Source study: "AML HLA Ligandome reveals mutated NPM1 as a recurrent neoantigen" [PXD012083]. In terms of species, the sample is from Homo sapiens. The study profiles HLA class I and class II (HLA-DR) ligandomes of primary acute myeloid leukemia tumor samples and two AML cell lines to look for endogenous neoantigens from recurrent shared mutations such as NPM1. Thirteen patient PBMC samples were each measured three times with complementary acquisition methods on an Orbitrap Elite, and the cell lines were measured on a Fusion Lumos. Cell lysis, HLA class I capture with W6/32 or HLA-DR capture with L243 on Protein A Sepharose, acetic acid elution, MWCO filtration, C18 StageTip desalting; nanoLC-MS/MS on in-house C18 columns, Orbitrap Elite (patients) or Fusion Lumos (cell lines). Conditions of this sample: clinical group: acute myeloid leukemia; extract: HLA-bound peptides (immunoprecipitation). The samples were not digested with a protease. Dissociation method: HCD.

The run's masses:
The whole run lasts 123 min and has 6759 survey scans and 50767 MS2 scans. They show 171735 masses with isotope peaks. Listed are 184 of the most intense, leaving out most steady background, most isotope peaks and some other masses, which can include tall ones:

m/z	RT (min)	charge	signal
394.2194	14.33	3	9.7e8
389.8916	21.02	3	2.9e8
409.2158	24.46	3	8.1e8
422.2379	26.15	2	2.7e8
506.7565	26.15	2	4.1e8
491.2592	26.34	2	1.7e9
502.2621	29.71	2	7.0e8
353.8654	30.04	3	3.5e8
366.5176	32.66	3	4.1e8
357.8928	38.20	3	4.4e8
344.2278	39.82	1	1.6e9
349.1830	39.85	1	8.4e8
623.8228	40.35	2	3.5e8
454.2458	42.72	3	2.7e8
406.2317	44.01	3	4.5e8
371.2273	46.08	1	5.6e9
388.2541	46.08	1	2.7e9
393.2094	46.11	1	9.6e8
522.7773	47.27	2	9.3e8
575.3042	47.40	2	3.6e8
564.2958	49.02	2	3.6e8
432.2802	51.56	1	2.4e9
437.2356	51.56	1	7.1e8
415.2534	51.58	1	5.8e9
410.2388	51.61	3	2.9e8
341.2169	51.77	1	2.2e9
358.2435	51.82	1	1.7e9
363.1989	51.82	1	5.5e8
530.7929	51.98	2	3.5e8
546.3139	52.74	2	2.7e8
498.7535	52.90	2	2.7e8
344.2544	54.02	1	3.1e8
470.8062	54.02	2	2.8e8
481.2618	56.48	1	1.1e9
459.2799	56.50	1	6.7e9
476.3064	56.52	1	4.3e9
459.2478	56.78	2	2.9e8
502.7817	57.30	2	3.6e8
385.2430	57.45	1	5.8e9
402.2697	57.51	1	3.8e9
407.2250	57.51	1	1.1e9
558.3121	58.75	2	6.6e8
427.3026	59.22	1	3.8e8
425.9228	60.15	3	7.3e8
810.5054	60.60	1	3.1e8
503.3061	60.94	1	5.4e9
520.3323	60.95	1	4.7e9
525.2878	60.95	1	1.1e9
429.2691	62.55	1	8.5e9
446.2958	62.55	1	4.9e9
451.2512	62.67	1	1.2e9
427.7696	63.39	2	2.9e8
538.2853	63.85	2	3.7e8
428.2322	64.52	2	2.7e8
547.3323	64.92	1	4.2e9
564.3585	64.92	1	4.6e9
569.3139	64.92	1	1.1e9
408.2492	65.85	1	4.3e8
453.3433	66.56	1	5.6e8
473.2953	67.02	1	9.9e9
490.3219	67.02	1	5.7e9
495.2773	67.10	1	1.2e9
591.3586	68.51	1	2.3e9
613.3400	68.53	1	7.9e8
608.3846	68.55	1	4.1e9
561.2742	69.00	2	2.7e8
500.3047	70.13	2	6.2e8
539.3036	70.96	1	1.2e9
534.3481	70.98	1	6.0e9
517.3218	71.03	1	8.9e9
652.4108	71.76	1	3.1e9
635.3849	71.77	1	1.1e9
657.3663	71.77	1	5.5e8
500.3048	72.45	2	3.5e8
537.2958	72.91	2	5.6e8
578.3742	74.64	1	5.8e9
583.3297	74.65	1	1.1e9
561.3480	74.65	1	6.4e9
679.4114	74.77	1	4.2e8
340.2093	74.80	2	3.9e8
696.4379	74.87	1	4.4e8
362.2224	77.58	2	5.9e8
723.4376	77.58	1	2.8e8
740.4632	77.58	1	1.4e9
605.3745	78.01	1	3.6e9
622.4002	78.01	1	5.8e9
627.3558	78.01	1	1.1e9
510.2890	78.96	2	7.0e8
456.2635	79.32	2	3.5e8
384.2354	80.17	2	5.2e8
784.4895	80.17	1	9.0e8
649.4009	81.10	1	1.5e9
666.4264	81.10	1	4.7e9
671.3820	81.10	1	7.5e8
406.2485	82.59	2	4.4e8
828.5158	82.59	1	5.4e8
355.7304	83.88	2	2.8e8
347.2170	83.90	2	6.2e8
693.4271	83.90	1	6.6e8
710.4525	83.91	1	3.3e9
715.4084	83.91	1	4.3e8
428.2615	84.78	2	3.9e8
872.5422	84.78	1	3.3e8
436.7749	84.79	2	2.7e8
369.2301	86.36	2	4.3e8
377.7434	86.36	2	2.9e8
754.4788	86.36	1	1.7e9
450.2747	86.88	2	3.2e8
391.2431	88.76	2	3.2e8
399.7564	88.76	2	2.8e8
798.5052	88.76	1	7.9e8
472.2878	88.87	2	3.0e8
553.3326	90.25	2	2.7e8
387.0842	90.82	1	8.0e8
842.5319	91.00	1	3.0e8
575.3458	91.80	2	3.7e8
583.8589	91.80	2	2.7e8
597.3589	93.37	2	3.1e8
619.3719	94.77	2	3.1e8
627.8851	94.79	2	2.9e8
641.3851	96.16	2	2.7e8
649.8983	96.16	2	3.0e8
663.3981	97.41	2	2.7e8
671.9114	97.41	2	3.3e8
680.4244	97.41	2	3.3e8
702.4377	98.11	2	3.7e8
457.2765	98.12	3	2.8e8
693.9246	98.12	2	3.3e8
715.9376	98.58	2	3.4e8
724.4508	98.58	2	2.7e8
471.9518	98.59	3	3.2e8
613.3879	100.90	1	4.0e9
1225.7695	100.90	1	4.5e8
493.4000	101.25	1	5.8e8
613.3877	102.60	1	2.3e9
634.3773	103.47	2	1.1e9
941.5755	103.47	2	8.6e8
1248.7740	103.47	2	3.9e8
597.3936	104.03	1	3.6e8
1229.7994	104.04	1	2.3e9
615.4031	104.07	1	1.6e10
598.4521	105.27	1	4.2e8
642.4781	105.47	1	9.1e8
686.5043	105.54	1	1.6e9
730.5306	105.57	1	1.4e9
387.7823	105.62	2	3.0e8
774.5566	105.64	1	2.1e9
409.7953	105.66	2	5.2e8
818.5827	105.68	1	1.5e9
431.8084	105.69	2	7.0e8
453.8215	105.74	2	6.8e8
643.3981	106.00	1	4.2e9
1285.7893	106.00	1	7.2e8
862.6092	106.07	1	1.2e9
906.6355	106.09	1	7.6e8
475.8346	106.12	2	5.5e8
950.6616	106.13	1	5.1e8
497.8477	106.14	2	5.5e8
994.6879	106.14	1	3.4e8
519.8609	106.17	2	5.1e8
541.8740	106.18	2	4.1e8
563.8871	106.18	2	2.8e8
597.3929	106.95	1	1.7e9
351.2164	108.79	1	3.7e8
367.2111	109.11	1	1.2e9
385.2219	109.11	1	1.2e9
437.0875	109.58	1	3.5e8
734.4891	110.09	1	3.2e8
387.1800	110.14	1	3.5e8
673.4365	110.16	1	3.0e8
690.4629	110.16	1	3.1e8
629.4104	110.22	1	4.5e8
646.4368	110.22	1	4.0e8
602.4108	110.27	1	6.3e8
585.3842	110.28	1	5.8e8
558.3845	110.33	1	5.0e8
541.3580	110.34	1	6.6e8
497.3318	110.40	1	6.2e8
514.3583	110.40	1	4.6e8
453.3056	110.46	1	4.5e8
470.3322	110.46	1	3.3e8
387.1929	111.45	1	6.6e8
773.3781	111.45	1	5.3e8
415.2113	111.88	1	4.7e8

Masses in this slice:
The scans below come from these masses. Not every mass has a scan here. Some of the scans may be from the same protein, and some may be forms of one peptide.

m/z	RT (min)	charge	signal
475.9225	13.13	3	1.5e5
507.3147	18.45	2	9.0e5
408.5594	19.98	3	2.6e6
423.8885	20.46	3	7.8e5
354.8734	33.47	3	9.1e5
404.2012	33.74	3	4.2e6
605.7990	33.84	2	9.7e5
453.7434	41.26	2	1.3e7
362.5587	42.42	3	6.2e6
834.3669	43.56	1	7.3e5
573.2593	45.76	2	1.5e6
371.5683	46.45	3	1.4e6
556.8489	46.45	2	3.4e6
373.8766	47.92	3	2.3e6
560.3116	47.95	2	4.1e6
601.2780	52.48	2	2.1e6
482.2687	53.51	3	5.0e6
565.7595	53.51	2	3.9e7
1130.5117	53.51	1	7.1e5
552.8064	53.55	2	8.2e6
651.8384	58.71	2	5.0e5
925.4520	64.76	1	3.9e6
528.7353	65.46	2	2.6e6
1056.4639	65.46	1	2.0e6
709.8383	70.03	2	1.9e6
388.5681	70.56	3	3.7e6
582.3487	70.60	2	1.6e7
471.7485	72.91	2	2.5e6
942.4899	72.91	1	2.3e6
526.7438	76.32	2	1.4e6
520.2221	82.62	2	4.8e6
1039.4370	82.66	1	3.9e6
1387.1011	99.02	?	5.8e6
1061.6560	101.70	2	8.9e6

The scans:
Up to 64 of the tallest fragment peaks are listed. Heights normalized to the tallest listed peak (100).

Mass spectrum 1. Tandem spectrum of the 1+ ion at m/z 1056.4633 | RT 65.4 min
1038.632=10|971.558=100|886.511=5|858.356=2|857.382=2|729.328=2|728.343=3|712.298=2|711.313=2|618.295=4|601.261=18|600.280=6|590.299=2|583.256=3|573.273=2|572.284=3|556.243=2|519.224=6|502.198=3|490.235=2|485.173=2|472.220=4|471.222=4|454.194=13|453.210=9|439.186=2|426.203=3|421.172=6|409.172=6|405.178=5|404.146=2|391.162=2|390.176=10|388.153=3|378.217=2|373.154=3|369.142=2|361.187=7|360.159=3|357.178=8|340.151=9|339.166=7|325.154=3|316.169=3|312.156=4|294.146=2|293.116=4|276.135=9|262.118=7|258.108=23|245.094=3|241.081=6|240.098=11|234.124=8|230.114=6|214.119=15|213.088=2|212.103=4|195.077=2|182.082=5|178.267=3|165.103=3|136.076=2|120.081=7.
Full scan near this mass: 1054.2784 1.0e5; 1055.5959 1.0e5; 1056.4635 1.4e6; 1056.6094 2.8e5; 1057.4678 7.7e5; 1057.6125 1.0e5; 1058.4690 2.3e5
Peptide matches: {"QEVNFQEY": "firm, 99%"}
Protein: Protein S100-A6 (S100A6, P06703)
Fragment matches: imm F 120.081 | imm Y 136.076 | y1 182.082 | a2 230.114 | b2 258.108 | y2-H2O 293.116 | b3 357.178 | internal VNF 361.187 | internal NFQ 390.176 | internal FQE 405.178 | y3-H2O 421.172 | y3 439.186 | b4-H2O 453.210 | b4-NH3 454.194 | b4 471.222 | internal EVNF 490.235 | internal NFQE 519.224 | a5 590.299 | b5-H2O 600.280 | b5-NH3 601.261 | b5 618.295 | b6-H2O 728.343 | b6-NH3 729.328 | b7-H2O 857.382 | b7-NH3 858.356

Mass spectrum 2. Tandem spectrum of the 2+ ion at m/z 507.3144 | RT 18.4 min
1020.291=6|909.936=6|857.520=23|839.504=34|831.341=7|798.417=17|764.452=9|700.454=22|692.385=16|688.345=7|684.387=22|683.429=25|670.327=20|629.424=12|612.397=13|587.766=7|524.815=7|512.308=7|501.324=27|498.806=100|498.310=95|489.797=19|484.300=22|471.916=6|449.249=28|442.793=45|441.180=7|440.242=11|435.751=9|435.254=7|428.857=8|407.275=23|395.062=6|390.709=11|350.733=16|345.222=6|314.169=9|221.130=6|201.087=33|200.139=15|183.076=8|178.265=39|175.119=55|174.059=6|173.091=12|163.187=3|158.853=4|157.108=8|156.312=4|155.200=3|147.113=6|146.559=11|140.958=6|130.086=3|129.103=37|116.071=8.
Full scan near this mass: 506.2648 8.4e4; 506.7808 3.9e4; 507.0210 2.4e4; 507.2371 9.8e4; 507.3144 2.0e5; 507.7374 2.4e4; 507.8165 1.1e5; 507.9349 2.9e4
Peptide matches: {"EAIAKGIRR": "good, 95%"}
Protein: Alanine--tRNA ligase, cytoplasmic (AARS1, P49588)
Fragment matches: y1-H2O 157.108 | a2 173.091 | y1 175.119 | b2-H2O 183.076 | internal AK 200.139 | b2 201.087 | b3 314.169 | y6++ 350.733 | y7++ 407.275 | y8++ 442.793 | y4-NH3 484.300 | p-H2O++ 498.310 | p-NH3++ 498.806 | y4 501.324 | y5-NH3 612.397 | y5 629.424 | y6-NH3 683.429 | y6 700.454 | b8 839.504

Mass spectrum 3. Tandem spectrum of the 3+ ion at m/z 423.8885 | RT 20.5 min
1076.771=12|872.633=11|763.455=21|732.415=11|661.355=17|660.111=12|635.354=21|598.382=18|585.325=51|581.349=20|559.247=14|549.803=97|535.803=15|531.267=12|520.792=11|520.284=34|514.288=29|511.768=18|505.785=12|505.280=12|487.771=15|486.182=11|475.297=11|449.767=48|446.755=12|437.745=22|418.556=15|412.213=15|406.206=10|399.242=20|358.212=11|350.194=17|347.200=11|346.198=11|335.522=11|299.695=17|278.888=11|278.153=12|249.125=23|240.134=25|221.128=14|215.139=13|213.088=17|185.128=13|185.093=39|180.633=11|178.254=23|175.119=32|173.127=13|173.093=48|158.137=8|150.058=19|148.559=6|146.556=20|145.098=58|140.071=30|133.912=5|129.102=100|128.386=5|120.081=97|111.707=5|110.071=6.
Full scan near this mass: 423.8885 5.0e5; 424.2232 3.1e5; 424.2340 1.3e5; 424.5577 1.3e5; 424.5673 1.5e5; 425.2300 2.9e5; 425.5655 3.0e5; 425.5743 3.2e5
Peptide matches: {"ETFEKTKQKM": "firm, 99%"}
Protein: Mdm2-binding protein (MTBP, Q96DY7)
Fragment matches: imm F 120.081 | y1 150.058 | b2-H2O 213.088 | y2 278.153 | y3 406.206 | y7-H2O++ 437.745 | y7++ 446.755 | y8-NH3++ 511.768 | y8++ 520.284 | y5 635.354 | y6 763.455

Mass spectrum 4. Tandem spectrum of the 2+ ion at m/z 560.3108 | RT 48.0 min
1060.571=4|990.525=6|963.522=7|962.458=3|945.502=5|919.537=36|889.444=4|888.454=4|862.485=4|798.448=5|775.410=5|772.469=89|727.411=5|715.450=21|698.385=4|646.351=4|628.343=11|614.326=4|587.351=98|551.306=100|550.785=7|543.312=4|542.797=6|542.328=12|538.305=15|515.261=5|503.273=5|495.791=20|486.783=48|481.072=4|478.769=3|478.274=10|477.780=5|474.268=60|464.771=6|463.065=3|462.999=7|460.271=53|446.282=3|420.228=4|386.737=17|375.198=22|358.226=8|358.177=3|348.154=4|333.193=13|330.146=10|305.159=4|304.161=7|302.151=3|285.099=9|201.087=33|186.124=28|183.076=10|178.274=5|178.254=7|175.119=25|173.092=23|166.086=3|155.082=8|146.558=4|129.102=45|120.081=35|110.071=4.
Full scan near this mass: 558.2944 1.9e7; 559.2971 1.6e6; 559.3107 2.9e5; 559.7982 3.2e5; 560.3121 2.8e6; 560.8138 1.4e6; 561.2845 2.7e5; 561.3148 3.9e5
Peptide matches: {"EAFGKIVAER": "firm, 99%"}
Protein: Transcription intermediary factor 1-beta (TRIM28, Q13263)
Fragment matches: imm F 120.081 | a2 173.092 | y1 175.119 | b2-H2O 183.076 | internal GK 186.124 | b2 201.087 | y2 304.161 | b3-H2O 330.146 | internal FGK 333.193 | b3 348.154 | y3-NH3 358.177 | y6++ 358.226 | y3 375.198 | y7++ 386.737 | y8++ 460.271 | y4 474.268 | y9-H2O++ 486.783 | y9++ 495.791 | b5-H2O 515.261 | p-H2O++ 551.306 | y5 587.351 | b6-H2O 628.343 | b6 646.351 | y6 715.450 | b7-H2O 727.411 | y7 772.469 | b8-H2O 798.448 | y8 919.537 | b9 945.502

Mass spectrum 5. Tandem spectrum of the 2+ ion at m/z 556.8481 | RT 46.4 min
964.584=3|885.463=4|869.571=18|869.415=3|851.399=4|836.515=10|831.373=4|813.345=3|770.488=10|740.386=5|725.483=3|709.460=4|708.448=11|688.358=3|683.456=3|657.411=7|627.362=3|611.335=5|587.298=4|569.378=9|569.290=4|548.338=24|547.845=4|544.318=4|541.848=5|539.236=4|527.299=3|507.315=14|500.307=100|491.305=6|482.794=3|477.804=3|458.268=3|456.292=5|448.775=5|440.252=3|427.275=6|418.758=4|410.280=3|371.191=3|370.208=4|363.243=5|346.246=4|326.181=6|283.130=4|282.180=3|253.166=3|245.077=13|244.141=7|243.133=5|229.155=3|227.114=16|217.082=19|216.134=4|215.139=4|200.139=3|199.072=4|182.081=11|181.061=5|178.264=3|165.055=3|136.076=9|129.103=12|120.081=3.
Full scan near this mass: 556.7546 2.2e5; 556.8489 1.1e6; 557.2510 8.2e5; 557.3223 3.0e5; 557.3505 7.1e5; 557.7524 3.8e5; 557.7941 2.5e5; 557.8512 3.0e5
Peptide matches: {"SRVLLRQQL": "firm, 99%"}
Protein: Transcription factor E3 (TFE3, P19532)
Fragment matches: b2-NH3 227.114 | y2-NH3 243.133 | b2 244.141 | b3-NH3 326.181 | b6++ 363.243 | y3-H2O 370.208 | y3-NH3 371.191 | b7-NH3++ 418.758 | b7++ 427.275 | b4 456.292 | b8-NH3++ 482.794 | b8++ 491.305 | y4-NH3 527.299 | y4 544.318 | p-H2O++ 547.845 | p-NH3++ 548.338 | b5 569.378 | y5 657.411 | b6-NH3 708.448 | b6 725.483 | y6 770.488 | b7-NH3 836.515 | y7 869.571 | b8-NH3 964.584

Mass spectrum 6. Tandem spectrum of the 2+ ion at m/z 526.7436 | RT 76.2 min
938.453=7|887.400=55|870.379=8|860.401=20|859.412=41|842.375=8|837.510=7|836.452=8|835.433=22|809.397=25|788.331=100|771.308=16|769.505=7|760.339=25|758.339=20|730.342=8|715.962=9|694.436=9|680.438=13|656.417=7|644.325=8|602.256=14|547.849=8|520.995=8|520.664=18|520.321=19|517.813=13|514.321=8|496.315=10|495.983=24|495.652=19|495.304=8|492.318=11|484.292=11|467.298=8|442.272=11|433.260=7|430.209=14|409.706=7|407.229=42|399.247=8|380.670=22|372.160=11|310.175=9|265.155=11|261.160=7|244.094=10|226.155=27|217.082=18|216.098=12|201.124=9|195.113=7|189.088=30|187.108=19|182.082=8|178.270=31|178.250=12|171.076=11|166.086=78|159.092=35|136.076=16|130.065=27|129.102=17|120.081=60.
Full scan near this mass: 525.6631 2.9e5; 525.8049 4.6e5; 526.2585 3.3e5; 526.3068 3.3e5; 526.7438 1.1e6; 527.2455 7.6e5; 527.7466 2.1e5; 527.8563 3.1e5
Peptide matches: {"NEDRSWVF": "firm, 99%"}
Protein: Glutamine amidotransferase-like class 1 domain-containing protein 1 (GATD1, Q8NB37)
Fragment matches: imm F 120.081 | imm W 159.092 | y1 166.086 | a2 216.098 | b2 244.094 | y2 265.155 | b5 602.256 | a6 760.339 | b6-NH3 771.308 | b6 788.331 | y6 809.397 | a7 859.412 | b7-NH3 870.379 | b7 887.400 | y7 938.453

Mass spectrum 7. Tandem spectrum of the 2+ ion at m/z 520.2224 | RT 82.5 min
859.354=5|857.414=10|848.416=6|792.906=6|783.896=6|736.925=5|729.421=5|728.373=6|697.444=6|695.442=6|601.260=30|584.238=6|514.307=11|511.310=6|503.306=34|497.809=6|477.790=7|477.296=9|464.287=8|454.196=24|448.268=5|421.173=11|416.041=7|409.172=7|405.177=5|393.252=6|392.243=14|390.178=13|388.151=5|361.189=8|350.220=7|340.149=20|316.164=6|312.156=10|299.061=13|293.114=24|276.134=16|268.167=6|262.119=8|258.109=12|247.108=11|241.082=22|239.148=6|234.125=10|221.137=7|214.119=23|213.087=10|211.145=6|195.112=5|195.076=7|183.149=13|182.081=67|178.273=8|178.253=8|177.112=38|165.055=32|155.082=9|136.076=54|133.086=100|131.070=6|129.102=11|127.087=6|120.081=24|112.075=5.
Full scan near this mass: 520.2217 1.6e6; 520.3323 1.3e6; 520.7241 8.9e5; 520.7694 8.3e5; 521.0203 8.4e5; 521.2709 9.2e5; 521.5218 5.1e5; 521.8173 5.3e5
Against scan 1, this peptide measures about 17.03 Da lighter. The peaks in common include that scan's y1. Shifted by that mass: scan 1's b2 to 241.082, b3 to 340.149, b4 to 454.196, b5 to 601.260.
Peptide matches: {"[-17.0265]-QEVNFQEY": "firm, 99%"}
Protein: Protein S100-A6 (S100A6, P06703)
Fragment matches: imm F 120.081 | imm Y 136.076 | y1 182.081 | a2 213.087 | b2 241.082 | y2-H2O 293.114 | a3 312.156 | b3 340.149 | internal VNF 361.189 | internal NFQ 390.178 | internal FQE 405.177 | y3-H2O 421.173 | b4 454.196 | b5-NH3 584.238 | b5 601.260

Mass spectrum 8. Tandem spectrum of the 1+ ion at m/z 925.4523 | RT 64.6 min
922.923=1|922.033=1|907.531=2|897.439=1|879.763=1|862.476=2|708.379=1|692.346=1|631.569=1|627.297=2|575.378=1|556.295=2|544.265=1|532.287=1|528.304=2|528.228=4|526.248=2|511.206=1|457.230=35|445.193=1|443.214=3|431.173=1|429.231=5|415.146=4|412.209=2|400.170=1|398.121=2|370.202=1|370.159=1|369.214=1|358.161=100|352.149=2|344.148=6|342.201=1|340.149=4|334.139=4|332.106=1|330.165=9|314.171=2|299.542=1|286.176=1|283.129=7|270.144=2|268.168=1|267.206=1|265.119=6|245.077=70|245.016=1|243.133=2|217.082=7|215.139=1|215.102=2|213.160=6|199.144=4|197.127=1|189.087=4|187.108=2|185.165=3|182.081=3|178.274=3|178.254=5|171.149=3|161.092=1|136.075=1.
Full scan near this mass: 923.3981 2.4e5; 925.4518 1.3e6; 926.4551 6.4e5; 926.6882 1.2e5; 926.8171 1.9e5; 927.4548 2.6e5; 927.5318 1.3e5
Peptide matches: {"DEIVVSTY": "firm, 99%"}
Protein: BBSome complex member BBS7 (BBS7, Q8IWZ6)
Fragment matches: imm Y 136.075 | internal ST-CO 161.092 | internal VV-CO 171.149 | y1 182.081 | internal IV-CO 185.165 | internal VS 187.108 | internal ST 189.087 | internal VV 199.144 | internal IV 213.160 | internal EI-CO 215.139 | a2 217.082 | internal EI 243.133 | b2 245.077 | y2-H2O 265.119 | internal VVS-H2O 268.168 | y2 283.129 | internal VVS 286.176 | a3 330.165 | internal EIV 342.201 | y3-H2O 352.149 | b3 358.161 | y3 370.159 | a4 429.231 | b4 457.230 | a5 528.304 | b5 556.295

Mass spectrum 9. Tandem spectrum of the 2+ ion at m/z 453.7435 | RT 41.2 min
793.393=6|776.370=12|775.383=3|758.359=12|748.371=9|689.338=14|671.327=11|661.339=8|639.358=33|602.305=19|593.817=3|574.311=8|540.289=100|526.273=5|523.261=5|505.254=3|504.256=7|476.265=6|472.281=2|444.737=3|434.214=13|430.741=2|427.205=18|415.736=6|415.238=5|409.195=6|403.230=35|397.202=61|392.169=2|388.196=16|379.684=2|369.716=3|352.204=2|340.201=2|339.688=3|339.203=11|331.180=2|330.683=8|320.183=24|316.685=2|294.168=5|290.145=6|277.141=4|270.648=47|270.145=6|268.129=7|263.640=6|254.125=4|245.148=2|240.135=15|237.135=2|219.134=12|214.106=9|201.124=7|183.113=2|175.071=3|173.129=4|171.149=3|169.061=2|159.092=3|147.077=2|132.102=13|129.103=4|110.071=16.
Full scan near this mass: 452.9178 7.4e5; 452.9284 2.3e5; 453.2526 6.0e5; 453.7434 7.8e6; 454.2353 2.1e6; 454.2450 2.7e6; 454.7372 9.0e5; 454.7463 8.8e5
Peptide matches: {"[-17.0265]-QGVVHRDL": "firm, 99%"}
Protein: Ribosomal protein S6 kinase alpha-1 (RPS6KA1, Q15418) (or a close relative)
Fragment matches: imm H 110.071 | y1 132.102 | b2 169.061 | internal VH 237.135 | a3 240.135 | b3 268.129 | y4++ 270.648 | internal HR 294.168 | y5++ 320.183 | b6++ 330.683 | y6++ 369.716 | b7-NH3++ 379.684 | b7++ 388.196 | y3 403.230 | internal HRD 409.195 | p-H2O++ 444.737 | a5 476.265 | b5 504.256 | y4-NH3 523.261 | y4 540.289 | y5 639.358 | b7-NH3 758.359 | b7 775.383

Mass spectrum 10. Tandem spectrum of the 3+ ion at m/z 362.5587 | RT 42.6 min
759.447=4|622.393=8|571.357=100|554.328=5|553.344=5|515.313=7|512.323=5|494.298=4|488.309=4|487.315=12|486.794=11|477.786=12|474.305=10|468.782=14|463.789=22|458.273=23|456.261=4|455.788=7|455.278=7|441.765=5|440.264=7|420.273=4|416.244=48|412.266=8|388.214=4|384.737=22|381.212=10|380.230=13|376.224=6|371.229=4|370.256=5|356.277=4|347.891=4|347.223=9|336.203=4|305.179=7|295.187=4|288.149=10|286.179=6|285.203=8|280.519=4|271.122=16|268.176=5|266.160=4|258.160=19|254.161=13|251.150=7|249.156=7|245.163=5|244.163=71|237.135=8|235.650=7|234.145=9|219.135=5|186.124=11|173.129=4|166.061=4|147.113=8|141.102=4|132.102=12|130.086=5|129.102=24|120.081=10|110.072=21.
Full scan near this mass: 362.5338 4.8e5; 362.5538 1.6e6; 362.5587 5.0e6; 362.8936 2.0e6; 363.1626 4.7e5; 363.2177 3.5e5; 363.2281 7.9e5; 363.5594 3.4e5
Peptide matches: {"MRKVPRVSL": "firm, 99%"}
Protein: Transcription intermediary factor 1-beta (TRIM28, Q13263)
Fragment matches: y1 132.102 | y2 219.135 | b4-H2O++ 249.156 | internal PR 254.161 | b4++ 258.160 | b2-NH3 271.122 | internal RK 285.203 | y5++ 286.179 | b2 288.149 | b6-NH3++ 376.224 | b6++ 384.737 | b3 416.244 | internal PRVS 440.264 | b8-H2O++ 468.782 | y4 474.305 | b8++ 477.786 | a4 487.315 | b4 515.313 | y5-H2O 553.344 | y5-NH3 554.328 | y5 571.357

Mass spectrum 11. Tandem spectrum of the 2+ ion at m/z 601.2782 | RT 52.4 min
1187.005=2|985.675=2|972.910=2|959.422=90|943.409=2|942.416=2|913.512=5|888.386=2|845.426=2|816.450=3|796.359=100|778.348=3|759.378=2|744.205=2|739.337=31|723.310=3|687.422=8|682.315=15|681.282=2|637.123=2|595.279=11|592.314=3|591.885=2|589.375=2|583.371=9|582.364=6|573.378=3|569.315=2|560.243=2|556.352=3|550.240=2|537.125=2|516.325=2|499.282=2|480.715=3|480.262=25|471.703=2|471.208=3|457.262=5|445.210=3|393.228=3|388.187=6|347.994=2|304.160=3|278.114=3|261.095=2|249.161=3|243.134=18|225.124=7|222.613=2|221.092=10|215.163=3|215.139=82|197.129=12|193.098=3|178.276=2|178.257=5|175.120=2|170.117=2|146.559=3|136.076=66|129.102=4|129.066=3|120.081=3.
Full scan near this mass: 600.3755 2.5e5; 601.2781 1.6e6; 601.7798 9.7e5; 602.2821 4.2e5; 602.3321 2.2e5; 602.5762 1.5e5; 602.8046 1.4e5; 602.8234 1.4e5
Peptide matches: {"EIYGGSDSRFA": "firm, 99%"}
Protein: Splicing factor 3B subunit 1 (SF3B1, O75533)
Fragment matches: imm F 120.081 | imm Y 136.076 | internal YG-CO 193.098 | a2 215.139 | internal YG 221.092 | b2-H2O 225.124 | b2 243.134 | internal YGG 278.114 | b3-H2O 388.187 | y3 393.228 | b4-H2O 445.210 | y9-H2O++ 471.208 | y9-NH3++ 471.703 | y4 480.262 | y5 595.279 | y6 682.315 | y7 739.337 | y8-H2O 778.348 | y8 796.359 | y9 959.422

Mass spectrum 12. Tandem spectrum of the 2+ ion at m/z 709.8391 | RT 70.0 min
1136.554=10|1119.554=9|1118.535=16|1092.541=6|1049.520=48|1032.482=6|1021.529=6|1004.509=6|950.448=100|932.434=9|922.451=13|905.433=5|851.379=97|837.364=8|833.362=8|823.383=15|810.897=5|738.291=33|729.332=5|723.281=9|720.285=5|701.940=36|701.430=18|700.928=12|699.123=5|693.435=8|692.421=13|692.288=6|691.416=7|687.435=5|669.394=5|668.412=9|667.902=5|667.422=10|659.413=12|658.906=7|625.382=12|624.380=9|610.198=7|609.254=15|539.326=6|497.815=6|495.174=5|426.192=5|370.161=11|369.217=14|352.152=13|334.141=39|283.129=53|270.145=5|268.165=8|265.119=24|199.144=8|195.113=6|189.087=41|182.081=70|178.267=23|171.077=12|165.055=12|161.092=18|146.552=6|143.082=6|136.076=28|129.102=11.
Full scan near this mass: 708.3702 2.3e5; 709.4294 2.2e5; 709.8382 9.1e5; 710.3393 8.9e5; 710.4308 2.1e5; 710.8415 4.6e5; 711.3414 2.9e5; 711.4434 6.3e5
Relative to scan 8, the neutral mass is about 493.22 Da heavier. The peaks in common include scan 8's y1, y2 and y3. Shifted by that mass: scan 8's b2 to 738.291 (b6 here), b3 to 851.379 (b7 here), b4 to 950.448 (b8 here), b5 to 1049.520 (b9 here).
Peptide matches: {"KDSYDEIVVSTY": "firm, 99%"}
Protein: BBSome complex member BBS7 (BBS7, Q8IWZ6)
Fragment matches: imm Y 136.076 | internal ST-CO 161.092 | internal ST-H2O 171.077 | y1 182.081 | internal ST 189.087 | internal VV 199.144 | y2-H2O 265.119 | y2 283.129 | y3-H2O 352.152 | y3 370.161 | b7++ 426.192 | internal SYDE 495.174 | b5 609.254 | b6-H2O 720.285 | b6 738.291 | a7 823.383 | b7-H2O 833.362 | b7 851.379 | a8 922.451 | b8-H2O 932.434 | b8 950.448 | b9-NH3 1032.482 | b9 1049.520 | b10-H2O 1118.535 | b10 1136.554

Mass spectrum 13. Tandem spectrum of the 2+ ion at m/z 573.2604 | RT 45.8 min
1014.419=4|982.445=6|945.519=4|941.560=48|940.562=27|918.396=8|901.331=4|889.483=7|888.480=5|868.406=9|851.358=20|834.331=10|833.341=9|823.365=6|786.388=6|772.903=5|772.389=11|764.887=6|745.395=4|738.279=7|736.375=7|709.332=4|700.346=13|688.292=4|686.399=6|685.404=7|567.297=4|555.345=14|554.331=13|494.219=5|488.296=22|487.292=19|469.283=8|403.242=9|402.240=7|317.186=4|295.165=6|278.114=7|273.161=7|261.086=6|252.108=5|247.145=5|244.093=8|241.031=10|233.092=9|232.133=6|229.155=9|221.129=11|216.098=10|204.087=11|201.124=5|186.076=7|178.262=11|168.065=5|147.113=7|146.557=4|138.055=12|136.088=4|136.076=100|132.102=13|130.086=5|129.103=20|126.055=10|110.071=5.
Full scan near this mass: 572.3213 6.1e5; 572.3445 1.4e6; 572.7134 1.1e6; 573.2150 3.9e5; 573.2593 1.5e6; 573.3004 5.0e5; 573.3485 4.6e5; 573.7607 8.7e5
Peptide matches: {"YNDDKNTYI": "good, 95%"}
Protein: Splicing factor 3B subunit 1 (SF3B1, O75533)
Fragment matches: y1 132.102 | imm Y 136.076 | b2-NH3 261.086 | b2 278.114 | y2 295.165 | a7 823.365 | b7-H2O 833.341 | b7-NH3 834.331 | b7 851.358 | y7 868.406 | y8 982.445 | b8 1014.419

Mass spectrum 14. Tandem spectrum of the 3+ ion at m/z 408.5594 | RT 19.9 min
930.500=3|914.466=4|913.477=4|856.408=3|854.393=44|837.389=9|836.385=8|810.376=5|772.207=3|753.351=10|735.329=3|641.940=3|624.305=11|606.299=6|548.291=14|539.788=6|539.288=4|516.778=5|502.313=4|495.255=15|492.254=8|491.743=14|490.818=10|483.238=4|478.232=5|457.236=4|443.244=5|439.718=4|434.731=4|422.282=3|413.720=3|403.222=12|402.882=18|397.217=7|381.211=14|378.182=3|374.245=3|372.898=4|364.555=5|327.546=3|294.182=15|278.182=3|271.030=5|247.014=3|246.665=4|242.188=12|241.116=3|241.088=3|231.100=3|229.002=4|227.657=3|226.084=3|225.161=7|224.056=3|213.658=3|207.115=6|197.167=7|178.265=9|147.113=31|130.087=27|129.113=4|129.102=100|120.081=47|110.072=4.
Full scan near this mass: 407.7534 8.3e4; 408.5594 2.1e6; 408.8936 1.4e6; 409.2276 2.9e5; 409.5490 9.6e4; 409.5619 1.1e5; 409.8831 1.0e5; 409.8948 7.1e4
Peptide matches: {"KLKTEENSFK": "firm, 99%"}
Protein: Kinetochore protein Nuf2 (NUF2, Q9BZD4)
Fragment matches: imm F 120.081 | y1-H2O 129.102 | y1-NH3 130.087 | y1 147.113 | b2-NH3 225.161 | b4-NH3++ 227.657 | internal TE 231.100 | b2 242.188 | y2 294.182 | y3 381.211 | p-NH3+++ 402.882 | b7-NH3++ 413.720 | b8-NH3++ 457.236 | y4-NH3 478.232 | y8-NH3++ 483.238 | y8++ 491.743 | y4 495.255 | b9++ 539.288 | y9-NH3++ 539.788 | y9++ 548.291 | y5-H2O 606.299 | y5 624.305 | y6-H2O 735.329 | y6 753.351 | y7-H2O 836.385 | y7-H2O isotope 837.389 | y7 854.393 | b8-NH3 913.477 | b8 930.500

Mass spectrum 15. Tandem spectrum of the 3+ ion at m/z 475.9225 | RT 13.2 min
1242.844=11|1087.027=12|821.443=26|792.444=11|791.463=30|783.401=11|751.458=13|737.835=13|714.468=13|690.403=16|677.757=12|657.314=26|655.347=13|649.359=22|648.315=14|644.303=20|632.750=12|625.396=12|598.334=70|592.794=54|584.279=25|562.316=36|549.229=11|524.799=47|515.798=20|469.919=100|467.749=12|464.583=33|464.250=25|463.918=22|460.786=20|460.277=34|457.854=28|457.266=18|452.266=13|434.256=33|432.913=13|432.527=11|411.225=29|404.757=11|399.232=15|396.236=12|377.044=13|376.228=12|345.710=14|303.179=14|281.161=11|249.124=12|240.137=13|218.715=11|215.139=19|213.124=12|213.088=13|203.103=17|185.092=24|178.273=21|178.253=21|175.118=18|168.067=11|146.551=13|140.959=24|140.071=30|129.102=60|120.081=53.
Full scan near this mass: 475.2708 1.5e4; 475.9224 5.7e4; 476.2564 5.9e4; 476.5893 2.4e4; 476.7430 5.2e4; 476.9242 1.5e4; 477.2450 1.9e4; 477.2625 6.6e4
Compared with scan 3, this peptide measures about 156.10 Da heavier. Shifted by that mass, divided by the ion's charge: that scan's y2 to 434.256 (y3 here), y3 to 562.316 (y4 here), y5 to 791.463 (y6 here), y7++ to 524.799 (y8++ here), y8++ to 598.334 (y9++ here).
Peptide matches: {"ETFEKTKQKMR": "firm, 99%"}
Protein: Mdm2-binding protein (MTBP, Q96DY7)
Fragment matches: imm F 120.081 | y1 175.118 | a2 203.103 | b2-H2O 213.088 | y5++ 345.710 | y6++ 396.236 | y3 434.256 | y7++ 460.277 | p-H2O+++ 469.919 | y8-H2O++ 515.798 | y8++ 524.799 | y4 562.316 | y9++ 598.334 | y5 690.403 | y6 791.463

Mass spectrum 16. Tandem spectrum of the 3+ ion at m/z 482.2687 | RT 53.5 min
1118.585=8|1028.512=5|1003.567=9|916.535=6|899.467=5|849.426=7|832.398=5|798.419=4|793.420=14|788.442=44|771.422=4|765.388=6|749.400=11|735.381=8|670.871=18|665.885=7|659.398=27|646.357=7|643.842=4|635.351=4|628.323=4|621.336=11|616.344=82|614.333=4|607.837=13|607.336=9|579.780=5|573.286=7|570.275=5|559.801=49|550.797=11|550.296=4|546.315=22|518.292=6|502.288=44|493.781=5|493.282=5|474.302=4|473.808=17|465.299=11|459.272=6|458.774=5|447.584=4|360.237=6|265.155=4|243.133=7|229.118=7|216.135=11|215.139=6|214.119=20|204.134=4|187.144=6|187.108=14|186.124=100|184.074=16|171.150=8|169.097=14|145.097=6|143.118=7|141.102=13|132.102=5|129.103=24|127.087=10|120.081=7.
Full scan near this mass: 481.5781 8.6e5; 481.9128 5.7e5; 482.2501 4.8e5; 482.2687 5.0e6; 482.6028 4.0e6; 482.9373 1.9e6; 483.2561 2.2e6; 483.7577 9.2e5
Peptide matches: {"NVIDSKELWRGK": "firm, 99%"}
Protein: Mdm2-binding protein (MTBP, Q96DY7)
Fragment matches: y1-H2O 129.103 | a2 186.124 | y2-NH3 187.108 | y2 204.134 | b2 214.119 | internal EL-CO 215.139 | internal SK 216.135 | internal ID 229.118 | internal EL 243.133 | y3 360.237 | y7++ 458.774 | y7++ isotope 459.272 | y8-H2O++ 493.282 | y8-H2O++ isotope 493.781 | y8++ 502.288 | y4 546.315 | y9-H2O++ 550.797 | y9++ 559.801 | y10-H2O++ 607.336 | y10-H2O++ isotope 607.837 | y10++ 616.344 | b10++ 621.336 | y5 659.398 | y11++ 665.885 | y6-NH3 771.422 | y6 788.442 | y7 916.535 | y8 1003.567

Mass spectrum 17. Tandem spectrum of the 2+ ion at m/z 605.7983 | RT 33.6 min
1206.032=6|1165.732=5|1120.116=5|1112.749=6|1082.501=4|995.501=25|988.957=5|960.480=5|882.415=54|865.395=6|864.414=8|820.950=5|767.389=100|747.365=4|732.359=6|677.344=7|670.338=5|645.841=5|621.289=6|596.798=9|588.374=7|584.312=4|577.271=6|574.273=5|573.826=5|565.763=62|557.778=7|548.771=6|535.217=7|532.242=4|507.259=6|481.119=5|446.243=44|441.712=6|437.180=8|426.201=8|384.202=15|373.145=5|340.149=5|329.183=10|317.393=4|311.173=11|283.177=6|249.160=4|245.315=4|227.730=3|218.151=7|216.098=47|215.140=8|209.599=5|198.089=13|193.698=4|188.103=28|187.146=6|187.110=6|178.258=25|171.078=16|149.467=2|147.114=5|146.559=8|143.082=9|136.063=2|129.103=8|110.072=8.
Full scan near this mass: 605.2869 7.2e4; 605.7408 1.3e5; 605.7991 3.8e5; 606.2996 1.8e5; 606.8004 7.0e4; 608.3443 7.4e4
Peptide matches: {"NTIDPSHPMAK": "firm, 99%"}
Protein: Alanine--tRNA ligase, cytoplasmic (AARS1, P49588)
Fragment matches: imm H 110.072 | y1-H2O 129.103 | y1 147.114 | internal TI-CO 187.146 | a2 188.103 | b2-H2O 198.089 | internal TI 215.140 | b2 216.098 | y2 218.151 | b3-H2O 311.173 | b3 329.183 | y7++ 384.202 | b4-H2O 426.201 | internal DPSH 437.180 | y8++ 441.712 | y4 446.243 | y10++ 548.771 | p-H2O++ 596.798 | y6 670.338 | y7 767.389 | y8-H2O 864.414 | y8-NH3 865.395 | y8 882.415 | y9 995.501

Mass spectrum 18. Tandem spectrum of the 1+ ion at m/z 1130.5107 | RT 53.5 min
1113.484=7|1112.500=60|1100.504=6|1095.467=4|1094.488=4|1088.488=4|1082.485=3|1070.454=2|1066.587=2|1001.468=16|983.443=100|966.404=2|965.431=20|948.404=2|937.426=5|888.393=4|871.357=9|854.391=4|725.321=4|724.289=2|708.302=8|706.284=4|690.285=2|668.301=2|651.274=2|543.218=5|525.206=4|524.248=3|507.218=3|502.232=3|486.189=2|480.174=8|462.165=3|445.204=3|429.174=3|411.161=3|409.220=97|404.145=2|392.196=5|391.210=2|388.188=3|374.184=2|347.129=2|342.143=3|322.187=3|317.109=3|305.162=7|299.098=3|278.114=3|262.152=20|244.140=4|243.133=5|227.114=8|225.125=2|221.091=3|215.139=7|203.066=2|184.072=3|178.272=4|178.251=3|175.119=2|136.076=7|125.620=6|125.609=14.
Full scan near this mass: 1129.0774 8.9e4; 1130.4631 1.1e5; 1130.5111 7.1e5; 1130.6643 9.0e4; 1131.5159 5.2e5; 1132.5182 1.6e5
Against scan 11, this peptide measures about 71.04 Da lighter. The peaks in common include that scan's b2. Moved by the same mass: that scan's y3 to 322.187 (y2 here), y4 to 409.220 (y3 here), y5 to 524.248 (y4 here), y7 to 668.301 (y6 here), y8 to 725.321 (y7 here).
Peptide matches: {"EIYGGSDSRF": "firm, 99%"}
Protein: Splicing factor 3B subunit 1 (SF3B1, O75533)
Fragment matches: imm Y 136.076 | internal SD 203.066 | a2 215.139 | internal YG 221.091 | b2 243.133 | internal SR 244.140 | internal YGG 278.114 | internal GGSD 317.109 | y2 322.187 | y3-H2O 391.210 | y3 409.220 | b5-H2O 502.232 | y4 524.248 | y6-NH3 651.274 | y6 668.301 | y7-NH3 708.302 | y7 725.321 | y8-NH3 871.357 | y8 888.393 | b9-NH3 948.404 | b9 965.431 | y9 1001.468 | p-H2O 1112.500 | p-NH3 1113.484

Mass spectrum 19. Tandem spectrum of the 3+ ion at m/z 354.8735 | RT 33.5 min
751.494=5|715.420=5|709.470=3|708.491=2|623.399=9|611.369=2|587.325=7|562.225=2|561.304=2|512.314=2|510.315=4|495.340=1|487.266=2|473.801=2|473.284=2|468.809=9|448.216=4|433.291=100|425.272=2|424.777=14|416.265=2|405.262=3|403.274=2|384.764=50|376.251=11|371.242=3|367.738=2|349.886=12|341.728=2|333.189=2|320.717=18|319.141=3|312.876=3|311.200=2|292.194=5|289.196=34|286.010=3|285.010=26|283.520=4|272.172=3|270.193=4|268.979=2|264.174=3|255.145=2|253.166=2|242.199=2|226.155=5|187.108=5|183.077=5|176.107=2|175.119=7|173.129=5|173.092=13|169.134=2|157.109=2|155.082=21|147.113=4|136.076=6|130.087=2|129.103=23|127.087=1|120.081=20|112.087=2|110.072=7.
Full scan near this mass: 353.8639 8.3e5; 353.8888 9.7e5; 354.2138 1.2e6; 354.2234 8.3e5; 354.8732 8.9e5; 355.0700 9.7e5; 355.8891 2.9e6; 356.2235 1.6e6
Peptide matches: {"FTVKNAQVR": "good, 90%"}
Protein: Alanine--tRNA ligase, cytoplasmic (AARS1, P49588)
Fragment matches: imm R-NH3 112.087 | imm F 120.081 | y1-H2O 157.109 | y1 175.119 | y4 473.284 | y5 587.325 | y6 715.420

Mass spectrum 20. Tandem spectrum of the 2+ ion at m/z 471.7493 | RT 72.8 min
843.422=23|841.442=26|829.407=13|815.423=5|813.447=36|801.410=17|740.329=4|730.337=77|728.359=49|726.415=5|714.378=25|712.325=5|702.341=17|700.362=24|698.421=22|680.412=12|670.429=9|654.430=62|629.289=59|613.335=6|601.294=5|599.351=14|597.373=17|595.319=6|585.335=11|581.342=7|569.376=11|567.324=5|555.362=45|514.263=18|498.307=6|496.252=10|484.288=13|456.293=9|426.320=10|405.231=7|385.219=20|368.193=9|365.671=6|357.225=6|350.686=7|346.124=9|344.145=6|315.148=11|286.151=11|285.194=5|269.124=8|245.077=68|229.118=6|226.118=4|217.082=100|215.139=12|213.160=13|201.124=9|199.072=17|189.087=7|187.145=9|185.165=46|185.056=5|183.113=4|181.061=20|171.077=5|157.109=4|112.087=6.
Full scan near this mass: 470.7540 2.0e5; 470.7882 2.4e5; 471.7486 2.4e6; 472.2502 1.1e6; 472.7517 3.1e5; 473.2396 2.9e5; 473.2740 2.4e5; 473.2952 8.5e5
Peptide matches: {"EVDLRDPV": "firm, 98%"}
Protein: Protein PTHB1 (BBS9, Q3SYG4)
Fragment matches: imm R-NH3 112.087 | a2 201.124 | y2 215.139 | b2 229.118 | b3 344.145 | y5-H2O 581.342 | a5 585.335 | b5-H2O 595.319 | y5 599.351 | b5 613.335 | a6 700.362 | y6 714.378 | b6 728.359 | y7 813.447

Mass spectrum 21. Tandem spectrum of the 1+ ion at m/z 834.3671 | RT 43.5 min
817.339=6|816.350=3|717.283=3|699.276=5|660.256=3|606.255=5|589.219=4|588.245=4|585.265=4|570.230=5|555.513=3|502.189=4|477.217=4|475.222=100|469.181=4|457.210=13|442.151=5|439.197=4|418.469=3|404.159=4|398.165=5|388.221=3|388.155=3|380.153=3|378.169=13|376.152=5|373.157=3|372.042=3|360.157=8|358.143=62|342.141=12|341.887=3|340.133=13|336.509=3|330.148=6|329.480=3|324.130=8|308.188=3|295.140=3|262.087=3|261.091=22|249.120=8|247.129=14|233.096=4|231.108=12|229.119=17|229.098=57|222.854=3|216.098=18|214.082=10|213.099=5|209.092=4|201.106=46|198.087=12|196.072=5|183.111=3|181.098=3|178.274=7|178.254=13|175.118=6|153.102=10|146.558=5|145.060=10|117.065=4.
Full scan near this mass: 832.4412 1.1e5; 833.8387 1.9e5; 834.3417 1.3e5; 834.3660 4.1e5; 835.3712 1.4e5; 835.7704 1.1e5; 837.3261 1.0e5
Peptide matches: {"GSSQPMEV": "good, 90%"}
Protein: Transcription intermediary factor 1-beta (TRIM28, Q13263)
Fragment matches: a2 117.065 | b2 145.060 | y2-H2O 229.119 | y2 247.129 | internal PME-H2O 340.133 | b4-H2O 342.141 | internal PME 358.143 | b4 360.157 | y3 378.169 | b5-H2O 439.197 | b5 457.210 | y4 475.222 | b6-H2O 570.230 | y5-H2O 585.265 | b6 588.245 | b7-H2O 699.276 | b7 717.283 | p-H2O 816.350 | p-NH3 817.339

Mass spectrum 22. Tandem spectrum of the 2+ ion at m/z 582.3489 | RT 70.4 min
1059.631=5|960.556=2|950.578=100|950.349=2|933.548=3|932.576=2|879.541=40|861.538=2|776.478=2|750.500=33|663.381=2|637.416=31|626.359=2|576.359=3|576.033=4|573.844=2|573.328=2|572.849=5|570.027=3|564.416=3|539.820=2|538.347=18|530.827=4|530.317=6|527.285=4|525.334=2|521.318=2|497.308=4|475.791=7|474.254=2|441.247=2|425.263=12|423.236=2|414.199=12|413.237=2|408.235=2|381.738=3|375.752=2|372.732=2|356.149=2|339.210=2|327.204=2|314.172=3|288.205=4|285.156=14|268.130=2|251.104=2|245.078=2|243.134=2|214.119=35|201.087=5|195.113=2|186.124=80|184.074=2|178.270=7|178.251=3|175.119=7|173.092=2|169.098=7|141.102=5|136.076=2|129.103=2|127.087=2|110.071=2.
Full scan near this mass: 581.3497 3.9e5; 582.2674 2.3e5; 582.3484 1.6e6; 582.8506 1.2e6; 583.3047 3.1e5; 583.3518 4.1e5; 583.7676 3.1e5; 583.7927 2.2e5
Peptide matches: {"NVAEIVIHIR": "firm, 99%"}
Protein: Kinetochore protein Nuf2 (NUF2, Q9BZD4)
Fragment matches: imm H 110.071 | internal AE-CO 173.092 | y1 175.119 | a2 186.124 | internal AE 201.087 | b2 214.119 | internal EI 243.134 | b3-NH3 268.130 | b3 285.156 | y2 288.205 | internal AEI 314.172 | y6++ 375.752 | y3-NH3 408.235 | internal VAEI 413.237 | b4 414.199 | y3 425.263 | y8++ 475.791 | y4-NH3 521.318 | b5 527.285 | y4 538.347 | y5 637.416 | y6 750.500 | y7-H2O 861.538 | y7 879.541 | y8-H2O 932.576 | y8-NH3 933.548 | y8 950.578

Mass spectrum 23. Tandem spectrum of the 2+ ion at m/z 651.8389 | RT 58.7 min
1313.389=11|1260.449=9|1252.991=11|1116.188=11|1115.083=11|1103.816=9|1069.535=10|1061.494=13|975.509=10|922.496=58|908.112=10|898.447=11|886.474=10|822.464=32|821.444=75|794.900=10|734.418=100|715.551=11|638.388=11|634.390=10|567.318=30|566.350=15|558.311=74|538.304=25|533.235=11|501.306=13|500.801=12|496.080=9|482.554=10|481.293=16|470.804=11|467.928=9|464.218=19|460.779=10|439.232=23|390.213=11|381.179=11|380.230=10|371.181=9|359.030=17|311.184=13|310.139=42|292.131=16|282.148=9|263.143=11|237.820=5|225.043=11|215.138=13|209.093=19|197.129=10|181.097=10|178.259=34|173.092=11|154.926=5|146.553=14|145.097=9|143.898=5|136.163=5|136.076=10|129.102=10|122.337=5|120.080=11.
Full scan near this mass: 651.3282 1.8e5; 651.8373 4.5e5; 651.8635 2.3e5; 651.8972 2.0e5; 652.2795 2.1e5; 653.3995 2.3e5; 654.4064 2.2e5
Peptide matches: {"[-17.0265]-QPTATSPVVYTR": "firm, 99%"}
Protein: Nuclear pore complex protein Nup153 (NUP153, P49790)
Fragment matches: imm Y 136.076 | internal TA-CO 145.097 | internal TA 173.092 | a2 181.097 | internal PV 197.129 | b2 209.093 | a3 282.148 | b3-H2O 292.131 | b3 310.139 | b4 381.179 | y3 439.232 | b5-H2O 464.218 | y4 538.304 | y6 734.418 | y7 821.444 | y8 922.496 | y9-H2O 975.509

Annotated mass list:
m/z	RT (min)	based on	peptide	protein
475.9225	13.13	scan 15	ETFEKTKQKMR	MTBP
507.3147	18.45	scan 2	EAIAKGIRR	AARS1
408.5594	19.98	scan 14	KLKTEENSFK	NUF2
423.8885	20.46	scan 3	ETFEKTKQKM	MTBP
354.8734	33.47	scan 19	FTVKNAQVR	AARS1
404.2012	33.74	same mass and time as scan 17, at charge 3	NTIDPSHPMAK	AARS1
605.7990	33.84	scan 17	NTIDPSHPMAK	AARS1
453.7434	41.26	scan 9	[-17.0265]-QGVVHRDL	RPS6KA1 (or a close relative)
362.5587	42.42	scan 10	MRKVPRVSL	TRIM28
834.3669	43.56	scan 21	GSSQPMEV	TRIM28
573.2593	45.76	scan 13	YNDDKNTYI	SF3B1
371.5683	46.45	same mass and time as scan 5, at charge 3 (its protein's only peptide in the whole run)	SRVLLRQQL	TFE3 (rests on one peptide)
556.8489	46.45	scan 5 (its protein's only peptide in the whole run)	SRVLLRQQL	TFE3 (rests on one peptide)
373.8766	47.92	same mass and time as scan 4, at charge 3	EAFGKIVAER	TRIM28
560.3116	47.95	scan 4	EAFGKIVAER	TRIM28
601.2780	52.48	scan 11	EIYGGSDSRFA	SF3B1
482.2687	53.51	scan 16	NVIDSKELWRGK	MTBP
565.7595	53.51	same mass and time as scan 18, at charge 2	EIYGGSDSRF	SF3B1
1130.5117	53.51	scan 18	EIYGGSDSRF	SF3B1
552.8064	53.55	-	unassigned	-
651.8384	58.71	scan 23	[-17.0265]-QPTATSPVVYTR	NUP153
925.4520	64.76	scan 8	DEIVVSTY	BBS7
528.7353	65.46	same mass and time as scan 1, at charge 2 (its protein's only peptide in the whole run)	QEVNFQEY	S100A6 (rests on one peptide)
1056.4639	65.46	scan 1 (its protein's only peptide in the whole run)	QEVNFQEY	S100A6 (rests on one peptide)
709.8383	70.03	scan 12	KDSYDEIVVSTY	BBS7
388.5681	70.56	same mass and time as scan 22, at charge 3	NVAEIVIHIR	NUF2
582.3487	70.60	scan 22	NVAEIVIHIR	NUF2
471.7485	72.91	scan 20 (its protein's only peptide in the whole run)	EVDLRDPV	BBS9 (rests on one peptide)
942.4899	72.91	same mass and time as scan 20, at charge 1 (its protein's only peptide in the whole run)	EVDLRDPV	BBS9 (rests on one peptide)
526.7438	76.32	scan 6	NEDRSWVF	GATD1
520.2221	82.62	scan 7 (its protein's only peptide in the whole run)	[-17.0265]-QEVNFQEY	S100A6 (rests on one peptide)
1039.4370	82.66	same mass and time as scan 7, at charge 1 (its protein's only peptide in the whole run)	[-17.0265]-QEVNFQEY	S100A6 (rests on one peptide)
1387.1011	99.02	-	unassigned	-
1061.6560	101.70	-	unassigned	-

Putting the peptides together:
- Scans 2, 17 and 19: 3 peptides of Alanine--tRNA ligase, cytoplasmic (AARS1, P49588). These scans cover residues 55-65, 561-569 and 743-751 of its 968 residues.
- Scans 3, 15 and 16: 3 peptides of Mdm2-binding protein (MTBP, Q96DY7). These scans cover residues 231-242 and 566-576 of its 904 residues.
- Scans 4, 10 and 21: 3 peptides of Transcription intermediary factor 1-beta (TRIM28, Q13263). These scans cover residues 403-412, 438-445 and 482-490 of its 835 residues.
- Scans 8 and 12: 2 peptides of BBSome complex member BBS7 (BBS7, Q8IWZ6). These scans cover residues 299-310 of its 715 residues.
- Scans 11, 13 and 18: 3 peptides of Splicing factor 3B subunit 1 (SF3B1, O75533). These scans cover residues 42-52 and 1288-1296 of its 1304 residues.
- Scans 14 and 22: 2 peptides of Kinetochore protein Nuf2 (NUF2, Q9BZD4). These scans cover residues 10-19 and 333-342 of its 464 residues.